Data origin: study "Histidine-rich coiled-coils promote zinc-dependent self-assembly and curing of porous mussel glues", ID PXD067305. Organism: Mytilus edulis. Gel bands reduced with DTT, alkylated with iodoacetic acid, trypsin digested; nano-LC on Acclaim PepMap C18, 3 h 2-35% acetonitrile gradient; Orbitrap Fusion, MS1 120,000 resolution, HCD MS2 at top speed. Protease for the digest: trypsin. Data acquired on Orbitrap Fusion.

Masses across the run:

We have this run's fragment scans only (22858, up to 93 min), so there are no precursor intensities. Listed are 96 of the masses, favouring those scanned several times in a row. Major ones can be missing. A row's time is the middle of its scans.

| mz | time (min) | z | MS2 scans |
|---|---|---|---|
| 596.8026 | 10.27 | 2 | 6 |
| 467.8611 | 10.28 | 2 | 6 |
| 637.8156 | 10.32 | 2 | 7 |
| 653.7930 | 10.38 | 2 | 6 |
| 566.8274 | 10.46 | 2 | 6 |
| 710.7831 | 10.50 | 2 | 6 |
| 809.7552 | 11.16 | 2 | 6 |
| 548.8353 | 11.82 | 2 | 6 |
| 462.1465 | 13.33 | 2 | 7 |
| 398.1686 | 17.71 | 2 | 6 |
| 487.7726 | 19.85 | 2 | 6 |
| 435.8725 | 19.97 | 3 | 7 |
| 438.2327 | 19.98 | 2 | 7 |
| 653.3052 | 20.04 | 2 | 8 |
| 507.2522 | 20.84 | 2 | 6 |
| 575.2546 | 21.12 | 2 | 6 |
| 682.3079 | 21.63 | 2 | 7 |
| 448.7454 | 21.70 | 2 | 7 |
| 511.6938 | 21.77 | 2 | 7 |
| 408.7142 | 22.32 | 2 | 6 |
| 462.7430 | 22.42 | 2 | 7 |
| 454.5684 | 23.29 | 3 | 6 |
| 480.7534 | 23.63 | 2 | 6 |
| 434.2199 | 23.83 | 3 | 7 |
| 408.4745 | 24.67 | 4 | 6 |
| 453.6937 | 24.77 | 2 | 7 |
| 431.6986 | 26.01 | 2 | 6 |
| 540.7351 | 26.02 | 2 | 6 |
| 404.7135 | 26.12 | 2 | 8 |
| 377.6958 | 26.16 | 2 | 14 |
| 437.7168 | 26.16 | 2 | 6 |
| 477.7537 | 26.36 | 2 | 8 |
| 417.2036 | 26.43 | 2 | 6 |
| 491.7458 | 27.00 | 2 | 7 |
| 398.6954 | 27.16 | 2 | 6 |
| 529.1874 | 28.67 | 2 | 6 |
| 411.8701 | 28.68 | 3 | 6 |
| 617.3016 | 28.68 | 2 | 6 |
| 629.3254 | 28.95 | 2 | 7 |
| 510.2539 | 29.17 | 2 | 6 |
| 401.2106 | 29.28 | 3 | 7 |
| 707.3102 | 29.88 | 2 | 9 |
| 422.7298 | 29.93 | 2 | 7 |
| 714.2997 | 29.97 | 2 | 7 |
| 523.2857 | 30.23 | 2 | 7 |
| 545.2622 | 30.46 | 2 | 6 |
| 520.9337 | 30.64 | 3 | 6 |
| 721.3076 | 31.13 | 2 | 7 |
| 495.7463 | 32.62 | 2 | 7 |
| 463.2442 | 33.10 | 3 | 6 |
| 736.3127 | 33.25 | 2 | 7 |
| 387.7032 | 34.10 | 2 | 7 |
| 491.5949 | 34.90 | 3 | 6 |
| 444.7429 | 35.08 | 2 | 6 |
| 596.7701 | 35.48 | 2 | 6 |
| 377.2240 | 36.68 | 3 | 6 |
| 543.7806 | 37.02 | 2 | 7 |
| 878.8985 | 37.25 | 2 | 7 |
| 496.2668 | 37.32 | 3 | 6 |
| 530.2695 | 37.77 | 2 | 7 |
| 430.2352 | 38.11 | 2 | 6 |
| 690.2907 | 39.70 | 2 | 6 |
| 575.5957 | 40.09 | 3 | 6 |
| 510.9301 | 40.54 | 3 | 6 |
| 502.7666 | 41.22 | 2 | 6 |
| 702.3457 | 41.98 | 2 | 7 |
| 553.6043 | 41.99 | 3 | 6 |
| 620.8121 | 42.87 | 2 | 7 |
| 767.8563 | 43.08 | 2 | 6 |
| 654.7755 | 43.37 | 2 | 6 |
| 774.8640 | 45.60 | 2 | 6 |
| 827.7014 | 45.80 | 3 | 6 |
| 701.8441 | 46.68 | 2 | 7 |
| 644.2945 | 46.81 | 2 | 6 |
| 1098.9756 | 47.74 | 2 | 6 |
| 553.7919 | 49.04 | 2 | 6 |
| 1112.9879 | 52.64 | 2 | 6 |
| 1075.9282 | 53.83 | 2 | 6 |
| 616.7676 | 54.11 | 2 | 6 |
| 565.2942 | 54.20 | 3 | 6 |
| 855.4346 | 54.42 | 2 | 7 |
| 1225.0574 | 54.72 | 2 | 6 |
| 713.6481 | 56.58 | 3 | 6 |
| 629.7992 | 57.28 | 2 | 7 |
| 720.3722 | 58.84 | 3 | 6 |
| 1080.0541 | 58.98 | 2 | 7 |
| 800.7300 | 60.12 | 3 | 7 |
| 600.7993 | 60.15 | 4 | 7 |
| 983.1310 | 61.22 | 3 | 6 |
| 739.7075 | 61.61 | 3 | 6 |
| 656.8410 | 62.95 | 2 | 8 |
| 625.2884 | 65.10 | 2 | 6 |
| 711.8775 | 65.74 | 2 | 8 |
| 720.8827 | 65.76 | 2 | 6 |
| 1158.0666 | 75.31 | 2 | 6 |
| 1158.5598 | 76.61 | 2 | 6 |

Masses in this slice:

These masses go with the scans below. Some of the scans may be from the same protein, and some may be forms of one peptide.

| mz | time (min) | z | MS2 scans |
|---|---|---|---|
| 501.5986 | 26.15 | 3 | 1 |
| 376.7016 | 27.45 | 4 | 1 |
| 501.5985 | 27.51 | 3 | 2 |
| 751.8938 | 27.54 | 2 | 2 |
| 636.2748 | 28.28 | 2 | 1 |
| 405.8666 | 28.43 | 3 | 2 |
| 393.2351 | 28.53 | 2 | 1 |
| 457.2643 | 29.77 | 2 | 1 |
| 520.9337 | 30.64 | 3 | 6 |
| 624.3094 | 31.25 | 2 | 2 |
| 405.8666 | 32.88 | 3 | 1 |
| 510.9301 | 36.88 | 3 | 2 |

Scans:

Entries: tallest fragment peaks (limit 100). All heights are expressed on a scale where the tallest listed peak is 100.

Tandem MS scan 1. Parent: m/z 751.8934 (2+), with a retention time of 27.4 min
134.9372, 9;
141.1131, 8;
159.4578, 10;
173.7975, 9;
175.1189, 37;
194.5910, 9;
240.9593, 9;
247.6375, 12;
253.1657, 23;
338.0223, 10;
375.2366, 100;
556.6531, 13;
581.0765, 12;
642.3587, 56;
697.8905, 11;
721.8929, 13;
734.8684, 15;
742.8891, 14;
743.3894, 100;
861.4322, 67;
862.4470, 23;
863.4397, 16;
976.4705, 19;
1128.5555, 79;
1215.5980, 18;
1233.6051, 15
Ion assignments:
y1 +R: 175.12
y3 +SI: 375.24
y7: 861.43
y8 +D: 976.47
y10 +EK: 1233.61
b5: 642.36
b9: 1128.56
b10 +S: 1215.60
b2-NH3: 253.17
precursor-H2O^2+: 742.89
precursor-NH3^2+: 743.39
First choice: LREKDEEIDSIR
Chance of being right: 99%
Protein: Paramyosin (MEDL_24660, A0A8S3RM96)

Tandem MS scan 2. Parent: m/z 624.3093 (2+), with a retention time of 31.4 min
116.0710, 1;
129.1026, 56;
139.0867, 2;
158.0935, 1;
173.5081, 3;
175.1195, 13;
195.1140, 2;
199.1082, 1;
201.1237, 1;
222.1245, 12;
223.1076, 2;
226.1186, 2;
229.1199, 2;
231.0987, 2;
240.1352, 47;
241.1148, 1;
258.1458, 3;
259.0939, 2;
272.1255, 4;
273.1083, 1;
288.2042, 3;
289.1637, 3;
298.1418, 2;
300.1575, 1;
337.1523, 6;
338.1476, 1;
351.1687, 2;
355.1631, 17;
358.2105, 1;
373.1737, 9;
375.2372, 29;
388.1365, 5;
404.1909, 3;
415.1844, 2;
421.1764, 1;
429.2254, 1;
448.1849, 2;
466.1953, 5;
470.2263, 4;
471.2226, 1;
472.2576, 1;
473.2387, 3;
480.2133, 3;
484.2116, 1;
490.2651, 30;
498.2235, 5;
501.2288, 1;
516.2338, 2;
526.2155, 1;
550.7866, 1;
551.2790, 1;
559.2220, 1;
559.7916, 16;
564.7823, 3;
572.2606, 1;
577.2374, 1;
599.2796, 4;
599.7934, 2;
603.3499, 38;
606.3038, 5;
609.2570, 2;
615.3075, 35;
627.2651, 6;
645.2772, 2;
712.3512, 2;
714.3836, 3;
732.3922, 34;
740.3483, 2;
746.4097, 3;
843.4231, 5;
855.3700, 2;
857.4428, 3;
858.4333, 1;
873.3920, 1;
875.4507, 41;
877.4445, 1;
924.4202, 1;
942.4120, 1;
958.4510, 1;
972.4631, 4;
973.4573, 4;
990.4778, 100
Relative to scan 1, the neutral mass is about 255.17 Da lighter. Recurring here: that scan's y1 and y3. Shifted by that mass: scan 1's b9 to 873.39 (b7 here).
Ion assignments:
y1 +R: 175.12
y2 +I: 288.20
y3 +S: 375.24
y4 +D: 490.27
y5 +I: 603.35
y6 +E: 732.39
y7 +E(+14.02): 875.45
y8 +D: 990.48
y9^2+ +K: 559.79
b2 +EK: 258.15
b3 +D: 373.17
b4 +E(+14.02): 516.23
b5 +E: 645.28
b7 +ID: 873.39
y1-NH3: 158.09
y3-NH3: 358.21
y4-H2O: 472.26
y4-NH3: 473.24
y6-H2O: 714.38
y7-H2O: 857.44
y7-H2O^2+: 429.23
y8-H2O: 972.46
y8-NH3: 973.46
y9-H2O^2+: 550.79
y9-NH3^2+: 551.28
b2-H2O: 240.14
b3-H2O: 355.16
b4-H2O: 498.22
b5-H2O: 627.27
b6-H2O: 740.35
b7-H2O: 855.37
b8-H2O: 942.41
precursor-H2O^2+: 615.31
internal-SI: 201.12
internal-ID: 229.12
internal-DE(+14.02)-CO: 231.10
internal-DE(+14.02): 259.09
internal-E(+14.02)E: 273.11
internal-DE(+14.02)E: 388.14
First choice: EKDE(+14.02)EIDSIR
Chance of being right: 90%
Protein: Paramyosin (MEDL_24660, A0A8S3RM96)

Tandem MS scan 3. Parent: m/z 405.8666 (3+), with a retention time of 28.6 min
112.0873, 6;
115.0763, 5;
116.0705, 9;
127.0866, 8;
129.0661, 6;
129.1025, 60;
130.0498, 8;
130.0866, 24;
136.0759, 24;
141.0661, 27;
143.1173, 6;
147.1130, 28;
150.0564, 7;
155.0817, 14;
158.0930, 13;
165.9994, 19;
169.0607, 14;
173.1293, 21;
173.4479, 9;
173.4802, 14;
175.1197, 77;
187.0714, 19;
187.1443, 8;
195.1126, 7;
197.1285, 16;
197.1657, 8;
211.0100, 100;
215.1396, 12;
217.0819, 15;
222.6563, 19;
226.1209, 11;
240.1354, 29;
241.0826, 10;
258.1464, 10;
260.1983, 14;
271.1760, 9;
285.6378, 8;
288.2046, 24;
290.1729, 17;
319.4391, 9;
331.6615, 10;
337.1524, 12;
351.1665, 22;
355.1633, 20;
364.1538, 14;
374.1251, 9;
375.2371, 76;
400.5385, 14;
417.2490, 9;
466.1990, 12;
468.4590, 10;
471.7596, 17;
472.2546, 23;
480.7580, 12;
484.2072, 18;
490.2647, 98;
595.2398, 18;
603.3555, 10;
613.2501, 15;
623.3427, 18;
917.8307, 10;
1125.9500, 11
Against scan 2, the neutral mass is about 32.03 Da lighter. Shared peaks include scan 2's b2, y1, y2, y3, y4 and y5. Shifted by that mass: that scan's b4 to 484.21, b5 to 613.25.
Ion assignments:
y1 +R: 175.12
y2 +I: 288.20
y3 +S: 375.24
y4 +D: 490.26
y5 +I: 603.36
b2 +EK: 258.15
b3 +D(-18.01): 355.16
b4 +E: 484.21
b5 +E: 613.25
y1-NH3: 158.09
y2-NH3: 271.18
y4-H2O: 472.25
b2-H2O: 240.14
b3-H2O: 337.15
b4-H2O: 466.20
b5-H2O: 595.24
R-NH3 immonium: 112.09
First choice: EKD(-18.01)EEIDSIR
Chance of being right: 80%
Protein: Paramyosin (MEDL_24660, A0A8S3RM96), if the peptide is right

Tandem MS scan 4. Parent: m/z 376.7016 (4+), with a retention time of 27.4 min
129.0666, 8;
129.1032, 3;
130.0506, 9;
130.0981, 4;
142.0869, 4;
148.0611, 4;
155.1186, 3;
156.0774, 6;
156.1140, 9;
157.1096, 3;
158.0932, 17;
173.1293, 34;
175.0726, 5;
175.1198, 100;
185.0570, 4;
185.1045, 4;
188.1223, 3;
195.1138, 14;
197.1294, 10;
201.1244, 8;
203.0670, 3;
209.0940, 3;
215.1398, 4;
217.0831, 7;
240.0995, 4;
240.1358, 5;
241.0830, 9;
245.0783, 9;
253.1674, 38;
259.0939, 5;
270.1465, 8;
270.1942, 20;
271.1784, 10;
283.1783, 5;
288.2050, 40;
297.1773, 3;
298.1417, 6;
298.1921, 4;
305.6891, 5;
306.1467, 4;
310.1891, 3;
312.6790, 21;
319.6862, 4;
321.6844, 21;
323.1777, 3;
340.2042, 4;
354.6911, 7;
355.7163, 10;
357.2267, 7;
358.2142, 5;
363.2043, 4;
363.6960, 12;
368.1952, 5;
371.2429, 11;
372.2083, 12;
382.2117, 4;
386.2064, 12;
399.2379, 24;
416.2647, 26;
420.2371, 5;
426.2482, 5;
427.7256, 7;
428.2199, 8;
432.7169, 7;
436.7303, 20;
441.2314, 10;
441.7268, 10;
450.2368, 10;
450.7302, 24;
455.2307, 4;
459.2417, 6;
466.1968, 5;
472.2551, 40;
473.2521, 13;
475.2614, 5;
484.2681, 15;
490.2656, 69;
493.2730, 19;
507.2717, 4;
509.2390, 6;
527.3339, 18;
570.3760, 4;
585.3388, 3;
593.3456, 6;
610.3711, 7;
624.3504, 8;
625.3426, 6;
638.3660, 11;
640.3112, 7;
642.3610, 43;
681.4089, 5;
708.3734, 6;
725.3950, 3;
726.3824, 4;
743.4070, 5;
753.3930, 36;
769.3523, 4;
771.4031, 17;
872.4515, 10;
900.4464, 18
Ion assignments:
y1 +R: 175.12
y2 +I: 288.21
y3^2+ +S: 188.12
y4 +D: 490.27
b2 +LR: 270.19
b3 +E: 399.24
b4 +K: 527.33
b5 +D: 642.36
b5^2+: 321.68
b6 +E: 771.40
b6^2+: 386.21
b7 +E: 900.45
b7^2+: 450.73
b8^2+ +I: 507.27
y1-H2O: 157.11
y1-NH3: 158.09
y2-NH3: 271.18
y3-H2O: 357.23
y3-NH3: 358.21
y4-H2O: 472.26
y5-H2O: 585.34
b2-NH3: 253.17
b3-NH3: 382.21
b5-H2O: 624.35
b5-H2O^2+: 312.68
b6-H2O: 753.39
b7-H2O^2+: 441.73
a3: 371.24
a6: 743.41
a7: 872.45
internal-SI-CO: 173.13
internal-DS-CO: 175.07
internal-DS-H2O: 185.06
internal-SI: 201.12
internal-DS: 203.07
internal-DE-CO: 217.08
internal-EE-H2O: 241.08
internal-DE: 245.08
internal-EE: 259.09
First choice: LREKDEEIDSIR isolated at M+1
Chance of being right: 99%
Protein: Paramyosin (MEDL_24660, A0A8S3RM96)

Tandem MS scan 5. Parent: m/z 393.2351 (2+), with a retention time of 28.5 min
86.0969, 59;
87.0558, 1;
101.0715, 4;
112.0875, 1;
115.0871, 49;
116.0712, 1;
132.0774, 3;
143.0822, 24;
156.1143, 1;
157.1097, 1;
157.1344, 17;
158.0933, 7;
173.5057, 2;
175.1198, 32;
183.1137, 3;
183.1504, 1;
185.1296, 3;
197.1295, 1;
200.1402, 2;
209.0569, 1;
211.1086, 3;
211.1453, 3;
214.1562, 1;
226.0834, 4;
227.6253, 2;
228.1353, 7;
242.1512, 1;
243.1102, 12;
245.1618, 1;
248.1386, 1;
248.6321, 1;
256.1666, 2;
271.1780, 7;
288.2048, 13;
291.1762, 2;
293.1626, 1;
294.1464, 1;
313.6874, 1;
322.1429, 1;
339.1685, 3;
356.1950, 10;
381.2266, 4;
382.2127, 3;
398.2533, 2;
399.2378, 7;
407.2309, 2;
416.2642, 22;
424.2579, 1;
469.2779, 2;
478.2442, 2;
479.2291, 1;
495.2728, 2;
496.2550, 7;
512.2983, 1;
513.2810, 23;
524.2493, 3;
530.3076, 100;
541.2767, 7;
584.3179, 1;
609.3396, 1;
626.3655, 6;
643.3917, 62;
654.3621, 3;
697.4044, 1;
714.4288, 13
Ion assignments:
y1 +R: 175.12
y2 +L: 288.20
y3 +Q: 416.26
y4 +N: 530.31
y5 +L: 643.39
y6 +A: 714.43
b2 +AA: 143.08
b3 +L: 256.17
y1-H2O: 157.11
y1-NH3: 158.09
y2-NH3: 271.18
y3-H2O: 398.25
y3-NH3: 399.24
y4-H2O: 512.30
y4-NH3: 513.28
y5-NH3: 626.37
y5-NH3^2+: 313.69
y6-NH3: 697.40
a2: 115.09
internal-AL-CO: 157.13
internal-AL: 185.13
internal-LN-CO: 200.14
internal-QL-CO: 214.16
internal-LN: 228.14
internal-QL: 242.15
internal-NQ: 243.11
internal-LNQ: 356.20
internal-LNQL: 469.28
L/I immonium: 86.10
N immonium: 87.06
Q immonium: 101.07
R-NH3 immonium: 112.09
First choice: AALNQLR
Chance of being right: 99%
Protein: Paramyosin (MEDL_24660, A0A8S3RM96)

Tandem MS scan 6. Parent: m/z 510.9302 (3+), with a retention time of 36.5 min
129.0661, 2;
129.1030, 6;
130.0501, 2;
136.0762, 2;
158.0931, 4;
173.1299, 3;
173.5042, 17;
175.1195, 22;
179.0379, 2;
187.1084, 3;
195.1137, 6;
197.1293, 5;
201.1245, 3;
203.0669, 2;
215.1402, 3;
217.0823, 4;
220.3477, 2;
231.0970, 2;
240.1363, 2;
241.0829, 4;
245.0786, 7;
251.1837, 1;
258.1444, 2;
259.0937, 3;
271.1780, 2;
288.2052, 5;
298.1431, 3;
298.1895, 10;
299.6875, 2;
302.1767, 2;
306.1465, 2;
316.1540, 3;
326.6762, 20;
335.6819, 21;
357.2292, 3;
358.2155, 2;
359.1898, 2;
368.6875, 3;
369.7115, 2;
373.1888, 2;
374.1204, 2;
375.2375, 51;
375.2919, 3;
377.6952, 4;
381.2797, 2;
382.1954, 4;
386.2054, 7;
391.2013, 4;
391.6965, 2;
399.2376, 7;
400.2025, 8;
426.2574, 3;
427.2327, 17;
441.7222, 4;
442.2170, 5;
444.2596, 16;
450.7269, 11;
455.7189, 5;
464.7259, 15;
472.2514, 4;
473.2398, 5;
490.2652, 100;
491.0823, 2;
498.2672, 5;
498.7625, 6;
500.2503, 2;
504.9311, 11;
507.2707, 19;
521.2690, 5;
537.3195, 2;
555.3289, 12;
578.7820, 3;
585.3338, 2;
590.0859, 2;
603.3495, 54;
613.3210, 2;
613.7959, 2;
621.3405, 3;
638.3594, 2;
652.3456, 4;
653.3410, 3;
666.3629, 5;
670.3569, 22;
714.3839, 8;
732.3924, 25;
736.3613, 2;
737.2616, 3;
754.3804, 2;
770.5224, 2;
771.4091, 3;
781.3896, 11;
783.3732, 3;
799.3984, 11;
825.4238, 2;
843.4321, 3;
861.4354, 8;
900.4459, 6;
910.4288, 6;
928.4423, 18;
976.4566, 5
Compared with scan 1, this peptide measures about 28.00 Da heavier. Recurring here: that scan's y1, y3, y7 and y8. Shifted by that mass: scan 1's b5 to 670.36.
Ion assignments:
y1 +R: 175.12
y2 +I: 288.21
y3 +S: 375.24
y4 +D: 490.27
y5 +I: 603.35
y5^2+: 302.18
y6 +E: 732.39
y7 +E: 861.44
y8 +D: 976.46
b2 +(+27.99)-LR: 298.19
b3 +E: 427.23
b4 +K: 555.33
b5 +D: 670.36
b5^2+: 335.68
b6 +E: 799.40
b6^2+: 400.20
b7 +E: 928.44
b7^2+: 464.73
b8^2+ +I: 521.27
b9^2+ +D: 578.78
y1-NH3: 158.09
y2-NH3: 271.18
y3-H2O: 357.23
y4-H2O: 472.25
y4-NH3: 473.24
y5-H2O: 585.33
y6-H2O: 714.38
y7-H2O: 843.43
b4-H2O: 537.32
b5-H2O: 652.35
b5-H2O^2+: 326.68
b6-H2O: 781.39
b6-H2O^2+: 391.20
b7-H2O: 910.43
b7-H2O^2+: 455.72
a3: 399.24
a6: 771.41
a7: 900.45
precursor-H2O^3+: 504.93
internal-SI-CO: 173.13
internal-SI: 201.12
internal-DS: 203.07
internal-DE-CO: 217.08
internal-EE-CO: 231.10
internal-EK-H2O: 240.14
internal-EE-H2O: 241.08
internal-DE: 245.08
internal-EK: 258.14
internal-EE: 259.09
internal-IDS-H2O: 298.14
internal-IDS: 316.15
internal-DEE: 374.12
First choice: (+27.99)-LREKDEEIDSIR
Chance of being right: 90%
Protein: Paramyosin (MEDL_24660, A0A8S3RM96)

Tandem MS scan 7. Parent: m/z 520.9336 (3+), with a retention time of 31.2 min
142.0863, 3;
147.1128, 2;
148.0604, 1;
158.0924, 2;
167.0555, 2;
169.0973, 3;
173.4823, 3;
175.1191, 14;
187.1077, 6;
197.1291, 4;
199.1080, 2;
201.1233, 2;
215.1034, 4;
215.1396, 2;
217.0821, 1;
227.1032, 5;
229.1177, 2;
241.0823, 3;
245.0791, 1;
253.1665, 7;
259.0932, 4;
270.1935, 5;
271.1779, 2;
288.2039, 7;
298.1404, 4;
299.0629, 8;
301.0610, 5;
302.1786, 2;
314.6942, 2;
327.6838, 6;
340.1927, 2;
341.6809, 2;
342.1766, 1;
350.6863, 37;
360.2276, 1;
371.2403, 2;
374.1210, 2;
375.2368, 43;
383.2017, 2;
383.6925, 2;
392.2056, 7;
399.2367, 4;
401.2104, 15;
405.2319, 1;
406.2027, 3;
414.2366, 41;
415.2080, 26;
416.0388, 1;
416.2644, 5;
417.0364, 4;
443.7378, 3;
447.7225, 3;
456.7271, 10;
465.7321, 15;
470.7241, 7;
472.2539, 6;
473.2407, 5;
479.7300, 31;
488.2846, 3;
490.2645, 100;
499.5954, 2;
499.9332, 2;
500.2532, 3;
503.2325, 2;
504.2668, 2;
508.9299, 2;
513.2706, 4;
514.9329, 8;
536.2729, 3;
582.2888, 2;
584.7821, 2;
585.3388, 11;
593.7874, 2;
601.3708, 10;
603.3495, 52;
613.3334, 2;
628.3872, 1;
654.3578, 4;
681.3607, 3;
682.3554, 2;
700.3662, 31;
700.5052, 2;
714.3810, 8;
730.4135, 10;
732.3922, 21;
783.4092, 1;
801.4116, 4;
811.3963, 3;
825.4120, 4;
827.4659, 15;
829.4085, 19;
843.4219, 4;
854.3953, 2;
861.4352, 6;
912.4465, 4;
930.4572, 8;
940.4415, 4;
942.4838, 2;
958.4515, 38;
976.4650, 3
Relative to scan 1, this peptide measures about 58.01 Da heavier. Shared peaks include scan 1's y1, y3, y7 and y8. Moved by the same mass: scan 1's b5 to 700.37.
Ion assignments:
y1 +R: 175.12
y2 +I: 288.20
y3 +S: 375.24
y4 +D: 490.26
y5 +I: 603.35
y5^2+: 302.18
y6 +E: 732.39
y7 +E: 861.44
y8 +D: 976.47
b2 +LR: 270.19
b3 +E: 399.24
b4 +K(+58.01): 585.34
b5 +D: 700.37
b5^2+: 350.69
b6 +E: 829.41
b6^2+: 415.21
b7 +E: 958.45
b7^2+: 479.73
b8^2+ +I: 536.27
b9^2+ +D: 593.79
y1-NH3: 158.09
y2-NH3: 271.18
y4-H2O: 472.25
y4-NH3: 473.24
y6-H2O: 714.38
y7-H2O: 843.42
b2-NH3: 253.17
b5-H2O: 682.36
b5-H2O^2+: 341.68
b5-NH3^2+: 342.18
b6-H2O: 811.40
b6-H2O^2+: 406.20
b7-H2O: 940.44
b7-H2O^2+: 470.72
b9-H2O^2+: 584.78
a3: 371.24
a6: 801.41
a7: 930.46
precursor-H2O^3+: 514.93
internal-SI: 201.12
internal-DE-CO: 217.08
internal-ID: 229.12
internal-EE-H2O: 241.08
internal-DE: 245.08
internal-EE: 259.09
internal-DEE: 374.12
First choice: LREK(+58.01)DEEIDSIR
Chance of being right: 75%
Protein: Paramyosin (MEDL_24660, A0A8S3RM96), if the peptide is right

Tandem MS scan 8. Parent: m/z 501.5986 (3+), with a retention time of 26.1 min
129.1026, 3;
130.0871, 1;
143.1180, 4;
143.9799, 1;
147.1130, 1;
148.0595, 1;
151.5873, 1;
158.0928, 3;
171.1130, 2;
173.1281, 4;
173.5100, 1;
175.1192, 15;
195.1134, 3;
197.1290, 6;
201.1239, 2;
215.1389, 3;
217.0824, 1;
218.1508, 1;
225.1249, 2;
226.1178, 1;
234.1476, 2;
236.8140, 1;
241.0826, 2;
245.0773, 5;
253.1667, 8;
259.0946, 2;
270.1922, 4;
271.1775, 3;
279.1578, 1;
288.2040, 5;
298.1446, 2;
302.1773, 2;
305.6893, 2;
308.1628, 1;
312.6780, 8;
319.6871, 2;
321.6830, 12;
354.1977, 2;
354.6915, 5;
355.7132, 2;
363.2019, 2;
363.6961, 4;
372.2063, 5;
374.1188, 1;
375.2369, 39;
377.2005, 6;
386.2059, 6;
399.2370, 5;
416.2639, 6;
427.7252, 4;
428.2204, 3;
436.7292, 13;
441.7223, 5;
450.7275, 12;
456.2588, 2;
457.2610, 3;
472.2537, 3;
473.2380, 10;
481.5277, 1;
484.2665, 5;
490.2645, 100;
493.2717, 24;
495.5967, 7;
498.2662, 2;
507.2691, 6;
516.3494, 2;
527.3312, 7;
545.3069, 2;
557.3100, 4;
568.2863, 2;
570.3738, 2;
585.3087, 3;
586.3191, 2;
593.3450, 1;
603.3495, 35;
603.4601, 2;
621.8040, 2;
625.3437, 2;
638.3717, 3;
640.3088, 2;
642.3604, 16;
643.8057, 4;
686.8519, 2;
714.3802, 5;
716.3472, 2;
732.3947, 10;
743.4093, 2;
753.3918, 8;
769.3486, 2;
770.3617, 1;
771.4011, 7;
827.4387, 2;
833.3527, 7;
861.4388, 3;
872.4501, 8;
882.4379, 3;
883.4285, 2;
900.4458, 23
Same neutral mass as scan 1, in a different charge state. Shared peaks include scan 1's b5, y1, y3 and y7.
Ion assignments:
y1 +R: 175.12
y2 +I: 288.20
y3 +S: 375.24
y4 +D: 490.26
y5 +I: 603.35
y5^2+: 302.18
y6 +E: 732.39
y7 +E: 861.44
b2 +LR: 270.19
b3 +E: 399.24
b4 +K: 527.33
b5 +D: 642.36
b5^2+: 321.68
b6 +E: 771.40
b6^2+: 386.21
b7 +E: 900.45
b7^2+: 450.73
b8^2+ +I: 507.27
y1-NH3: 158.09
y2-NH3: 271.18
y4-H2O: 472.25
y4-NH3: 473.24
y5-NH3: 586.32
y6-H2O: 714.38
b2-NH3: 253.17
b5-H2O^2+: 312.68
b6-H2O: 753.39
b6-H2O^2+: 377.20
b7-H2O: 882.44
b7-NH3: 883.43
b7-H2O^2+: 441.72
b8-H2O^2+: 498.27
a6: 743.41
a7: 872.45
precursor-H2O^3+: 495.60
internal-SI-CO: 173.13
internal-SI: 201.12
internal-DE-CO: 217.08
internal-EE-H2O: 241.08
internal-DE: 245.08
internal-EE: 259.09
internal-DEE: 374.12
First choice: LREKDEEIDSIR
Chance of being right: 99%
Protein: Paramyosin (MEDL_24660, A0A8S3RM96)

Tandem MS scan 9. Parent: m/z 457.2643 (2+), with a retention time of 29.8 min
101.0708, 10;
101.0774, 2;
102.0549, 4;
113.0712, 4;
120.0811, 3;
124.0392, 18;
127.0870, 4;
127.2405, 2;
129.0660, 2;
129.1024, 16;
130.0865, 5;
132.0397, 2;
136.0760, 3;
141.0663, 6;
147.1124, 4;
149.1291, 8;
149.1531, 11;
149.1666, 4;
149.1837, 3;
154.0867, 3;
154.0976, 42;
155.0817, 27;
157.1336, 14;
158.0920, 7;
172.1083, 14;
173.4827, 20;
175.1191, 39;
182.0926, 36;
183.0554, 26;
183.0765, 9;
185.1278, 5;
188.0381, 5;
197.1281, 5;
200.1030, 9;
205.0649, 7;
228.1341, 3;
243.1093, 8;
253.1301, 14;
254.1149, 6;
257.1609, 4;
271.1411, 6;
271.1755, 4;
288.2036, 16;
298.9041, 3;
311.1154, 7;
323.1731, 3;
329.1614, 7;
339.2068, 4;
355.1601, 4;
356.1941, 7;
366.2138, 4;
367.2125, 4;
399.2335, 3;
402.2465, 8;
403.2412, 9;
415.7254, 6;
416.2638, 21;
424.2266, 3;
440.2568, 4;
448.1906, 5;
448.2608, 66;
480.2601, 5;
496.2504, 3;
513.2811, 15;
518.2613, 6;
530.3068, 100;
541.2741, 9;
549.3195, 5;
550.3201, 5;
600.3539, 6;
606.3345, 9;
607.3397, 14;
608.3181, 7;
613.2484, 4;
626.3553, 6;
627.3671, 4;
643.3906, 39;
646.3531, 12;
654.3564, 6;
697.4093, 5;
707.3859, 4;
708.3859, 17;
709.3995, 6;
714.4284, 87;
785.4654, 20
Relative to scan 5, the neutral mass is about 128.06 Da heavier. Shared peaks include scan 5's y1, y2, y3, y4, y5 and y6. Moved by the same mass: scan 5's b2 to 271.14 (b3 here).
Ion assignments:
y1 +R: 175.12
y2 +L: 288.20
y3 +Q: 416.26
y4 +N: 530.31
y5 +L: 643.39
y6 +A: 714.43
y7 +A: 785.47
b2 +QA: 200.10
b3 +A: 271.14
y1-NH3: 158.09
y2-NH3: 271.18
y3-NH3: 399.23
y4-NH3: 513.28
b2-H2O: 182.09
b2-NH3: 183.08
b3-H2O: 253.13
b3-NH3: 254.11
b4-H2O: 366.21
b5-H2O: 480.26
b6-H2O: 608.32
a1: 101.07
a2: 172.11
precursor-H2O^2+: 448.26
internal-AL-CO: 157.13
internal-AL: 185.13
internal-LN: 228.13
internal-NQ: 243.11
internal-LNQ: 356.19
First choice: QAALNQLR
Chance of being right: 99%
Protein: Paramyosin (MEDL_24660, A0A8S3RM96)

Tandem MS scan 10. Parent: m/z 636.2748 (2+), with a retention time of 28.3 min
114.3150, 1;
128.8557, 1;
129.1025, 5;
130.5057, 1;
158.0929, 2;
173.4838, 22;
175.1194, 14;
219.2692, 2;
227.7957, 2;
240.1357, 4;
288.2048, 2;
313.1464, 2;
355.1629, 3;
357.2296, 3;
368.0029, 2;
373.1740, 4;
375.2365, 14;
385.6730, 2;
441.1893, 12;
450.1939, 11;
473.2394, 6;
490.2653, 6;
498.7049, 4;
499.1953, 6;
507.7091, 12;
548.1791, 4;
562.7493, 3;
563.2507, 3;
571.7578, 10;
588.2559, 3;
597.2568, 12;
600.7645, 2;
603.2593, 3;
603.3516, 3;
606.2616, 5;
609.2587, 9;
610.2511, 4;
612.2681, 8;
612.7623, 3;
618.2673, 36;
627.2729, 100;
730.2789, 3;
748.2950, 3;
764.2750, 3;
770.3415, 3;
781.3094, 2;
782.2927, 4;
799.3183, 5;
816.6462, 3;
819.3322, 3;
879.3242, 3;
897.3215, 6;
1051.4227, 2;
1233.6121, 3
Compared with scan 2, this peptide measures about 23.93 Da heavier. Shared peaks include scan 2's b3, y1, y2, y3, y4 and y5. Shifted by that mass, divided by the ion's charge: scan 2's b7 to 897.32, y9^2+ to 571.76.
Ion assignments:
y1 +R: 175.12
y2 +I: 288.20
y3 +S: 375.24
y4 +D: 490.27
y5 +I: 603.35
y6 +E(+37.95): 770.34
y6^2+: 385.67
y7^2+ +E: 450.19
y8^2+ +D: 507.71
y9^2+ +K: 571.76
b3 +EKD: 373.17
b6 +EE(+37.95)I: 782.29
b7 +D: 897.32
y1-NH3: 158.09
y3-H2O: 357.23
y4-NH3: 473.24
y7-H2O^2+: 441.19
y8-H2O^2+: 498.70
y8-NH3^2+: 499.20
y9-H2O^2+: 562.75
b2-H2O: 240.14
b3-H2O: 355.16
b6-H2O: 764.28
precursor-H2O^2+: 627.27
y9-H2O^2+ M+1: 563.25
First choice: EKDEEIDSIR plus a calcium ion in place of two protons (+37.947 Da), site not determined
Chance of being right: 90%
Protein: Paramyosin (MEDL_24660, A0A8S3RM96)

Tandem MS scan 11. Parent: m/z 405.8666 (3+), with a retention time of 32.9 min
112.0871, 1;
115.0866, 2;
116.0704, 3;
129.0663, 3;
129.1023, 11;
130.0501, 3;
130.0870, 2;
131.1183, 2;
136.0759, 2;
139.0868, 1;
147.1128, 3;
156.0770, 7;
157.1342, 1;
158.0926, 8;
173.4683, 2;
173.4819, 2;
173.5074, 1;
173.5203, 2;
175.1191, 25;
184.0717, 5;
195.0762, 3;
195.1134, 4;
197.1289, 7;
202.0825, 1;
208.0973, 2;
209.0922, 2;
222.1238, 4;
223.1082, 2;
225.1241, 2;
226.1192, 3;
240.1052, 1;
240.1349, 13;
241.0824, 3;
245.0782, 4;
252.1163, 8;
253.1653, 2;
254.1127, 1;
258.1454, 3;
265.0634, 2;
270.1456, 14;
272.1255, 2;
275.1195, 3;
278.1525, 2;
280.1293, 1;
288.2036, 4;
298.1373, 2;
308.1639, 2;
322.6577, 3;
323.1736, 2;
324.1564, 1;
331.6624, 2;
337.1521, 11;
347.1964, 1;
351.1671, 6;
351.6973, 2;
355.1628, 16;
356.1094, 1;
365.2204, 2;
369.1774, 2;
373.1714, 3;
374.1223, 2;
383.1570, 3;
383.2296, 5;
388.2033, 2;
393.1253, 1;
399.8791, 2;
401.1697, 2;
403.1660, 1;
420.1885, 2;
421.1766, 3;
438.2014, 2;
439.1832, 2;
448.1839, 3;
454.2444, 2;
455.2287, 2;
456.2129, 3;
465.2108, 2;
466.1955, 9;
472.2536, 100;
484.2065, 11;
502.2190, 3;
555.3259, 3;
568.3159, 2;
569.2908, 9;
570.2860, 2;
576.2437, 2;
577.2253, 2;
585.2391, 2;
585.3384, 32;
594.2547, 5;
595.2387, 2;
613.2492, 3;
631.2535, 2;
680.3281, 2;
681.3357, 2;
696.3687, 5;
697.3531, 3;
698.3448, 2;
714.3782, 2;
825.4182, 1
Compared with scan 2, the neutral mass is about 32.03 Da lighter. Shared peaks include that scan's b2, b3, y1 and y2.
Ion assignments:
y1 +R: 175.12
y2 +I: 288.20
y4 +D(-18.01)S: 472.25
y5 +I: 585.34
y6 +E: 714.38
b2 +EK: 258.15
b3 +D: 373.17
b4 +E: 502.22
b5 +E: 631.25
b7^2+ +ID(-18.01): 421.18
y1-NH3: 158.09
y4-H2O: 454.24
y4-NH3: 455.23
y5-NH3: 568.32
y6-H2O: 696.37
y6-NH3: 697.35
y7-H2O: 825.42
b2-H2O: 240.13
b3-H2O: 355.16
b4-H2O: 484.21
b5-H2O: 613.25
internal-DE: 245.08
internal-DEE-H2O: 356.11
internal-DEE: 374.12
R-NH3 immonium: 112.09
First choice: EKDEEID(-18.01)SIR
Chance of being right: 75%
Competing matches: EKDEEIDS(-18.01)IR, 15%
The peaks do not settle the modification site.
Protein: Paramyosin (MEDL_24660, A0A8S3RM96)

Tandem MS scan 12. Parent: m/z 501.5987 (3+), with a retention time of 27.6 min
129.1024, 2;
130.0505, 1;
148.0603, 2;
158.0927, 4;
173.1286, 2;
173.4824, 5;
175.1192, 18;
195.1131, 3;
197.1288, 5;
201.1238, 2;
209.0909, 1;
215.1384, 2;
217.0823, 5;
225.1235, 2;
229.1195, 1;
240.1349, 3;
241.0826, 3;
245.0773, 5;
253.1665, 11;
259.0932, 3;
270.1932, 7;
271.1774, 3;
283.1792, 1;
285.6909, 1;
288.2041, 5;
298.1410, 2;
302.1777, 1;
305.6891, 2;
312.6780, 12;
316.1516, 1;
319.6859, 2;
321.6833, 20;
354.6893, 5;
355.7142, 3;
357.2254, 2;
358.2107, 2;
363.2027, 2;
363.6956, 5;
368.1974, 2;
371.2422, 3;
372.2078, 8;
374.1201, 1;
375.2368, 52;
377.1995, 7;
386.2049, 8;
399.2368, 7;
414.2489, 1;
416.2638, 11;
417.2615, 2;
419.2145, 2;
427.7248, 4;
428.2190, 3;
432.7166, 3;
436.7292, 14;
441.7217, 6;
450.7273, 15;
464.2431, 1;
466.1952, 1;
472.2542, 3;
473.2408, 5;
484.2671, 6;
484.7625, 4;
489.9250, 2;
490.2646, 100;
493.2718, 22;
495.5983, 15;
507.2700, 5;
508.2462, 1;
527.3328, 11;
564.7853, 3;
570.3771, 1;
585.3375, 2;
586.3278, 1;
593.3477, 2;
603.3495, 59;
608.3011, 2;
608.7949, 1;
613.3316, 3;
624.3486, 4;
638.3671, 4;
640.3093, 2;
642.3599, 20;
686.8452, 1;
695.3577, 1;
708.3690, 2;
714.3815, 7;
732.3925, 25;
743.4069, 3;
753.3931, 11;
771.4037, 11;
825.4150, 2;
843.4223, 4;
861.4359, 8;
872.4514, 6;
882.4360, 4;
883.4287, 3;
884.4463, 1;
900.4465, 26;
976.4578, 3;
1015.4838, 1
Same precursor as scan 8. Recurring here: that scan's y1, y2, y3, y4, y5, y5^2+, y6 and y7.
Ion assignments:
y1 +R: 175.12
y2 +I: 288.20
y3 +S: 375.24
y4 +D: 490.26
y5 +I: 603.35
y5^2+: 302.18
y6 +E: 732.39
y7 +E: 861.44
y8 +D: 976.46
y11^2+ +REK: 695.36
b2 +LR: 270.19
b3 +E: 399.24
b4 +K: 527.33
b5 +D: 642.36
b5^2+: 321.68
b6 +E: 771.40
b6^2+: 386.20
b7 +E: 900.45
b7^2+: 450.73
b8^2+ +I: 507.27
b9^2+ +D: 564.79
b10^2+ +S: 608.30
y1-NH3: 158.09
y2-NH3: 271.18
y3-H2O: 357.23
y3-NH3: 358.21
y4-H2O: 472.25
y4-NH3: 473.24
y5-H2O: 585.34
y5-NH3: 586.33
y6-H2O: 714.38
y7-H2O: 843.42
y10-NH3^2+: 608.79
y11-NH3^2+: 686.85
b2-NH3: 253.17
b5-H2O: 624.35
b5-H2O^2+: 312.68
b6-H2O: 753.39
b6-H2O^2+: 377.20
b7-H2O: 882.44
b7-H2O^2+: 441.72
a3: 371.24
a6: 743.41
a7: 872.45
precursor-H2O^3+: 495.60
internal-SI-CO: 173.13
internal-SI: 201.12
internal-DE-CO: 217.08
internal-ID: 229.12
internal-EE-H2O: 241.08
internal-DE: 245.08
internal-EE: 259.09
internal-IDS-H2O: 298.14
internal-IDS: 316.15
internal-DEE: 374.12
internal-REK: 414.25
First choice: LREKDEEIDSIR
Chance of being right: 99%
Protein: Paramyosin (MEDL_24660, A0A8S3RM96)

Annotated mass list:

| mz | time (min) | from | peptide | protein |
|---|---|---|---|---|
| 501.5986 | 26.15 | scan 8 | LREKDEEIDSIR | Paramyosin (A0A8S3RM96) |
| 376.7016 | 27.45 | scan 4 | LREKDEEIDSIR isolated at M+1 | Paramyosin (A0A8S3RM96) |
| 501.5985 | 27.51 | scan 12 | LREKDEEIDSIR | Paramyosin (A0A8S3RM96) |
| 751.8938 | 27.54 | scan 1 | LREKDEEIDSIR | Paramyosin (A0A8S3RM96) |
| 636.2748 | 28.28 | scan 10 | EKDEEIDSIR with a calcium ion in place of two protons (+37.947 Da); the site is not settled | Paramyosin (A0A8S3RM96) |
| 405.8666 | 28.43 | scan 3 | EKD(-18.01)EEIDSIR (uncertain) | Paramyosin (A0A8S3RM96), if the peptide is right |
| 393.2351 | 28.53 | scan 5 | AALNQLR | Paramyosin (A0A8S3RM96) |
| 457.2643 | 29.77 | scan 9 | QAALNQLR | Paramyosin (A0A8S3RM96) |
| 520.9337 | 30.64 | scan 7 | LREK(+58.01)DEEIDSIR (uncertain) | Paramyosin (A0A8S3RM96), if the peptide is right |
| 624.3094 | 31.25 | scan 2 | EKDE(+14.02)EIDSIR | Paramyosin (A0A8S3RM96) |
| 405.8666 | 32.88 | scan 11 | EKDEEID(-18.01)SIR (site uncertain) | Paramyosin (A0A8S3RM96) |
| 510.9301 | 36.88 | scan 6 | (+27.99)-LREKDEEIDSIR | Paramyosin (A0A8S3RM96) |

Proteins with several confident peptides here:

- Scans 1, 2, 4, 5, 6, 8, 9, 10, 11 and 12: 4 peptides of Paramyosin (MEDL_24660, A0A8S3RM96). These scans cover residues 488-495 and 502-513 of its 869 residues. Scans 3 and 7 may belong here too.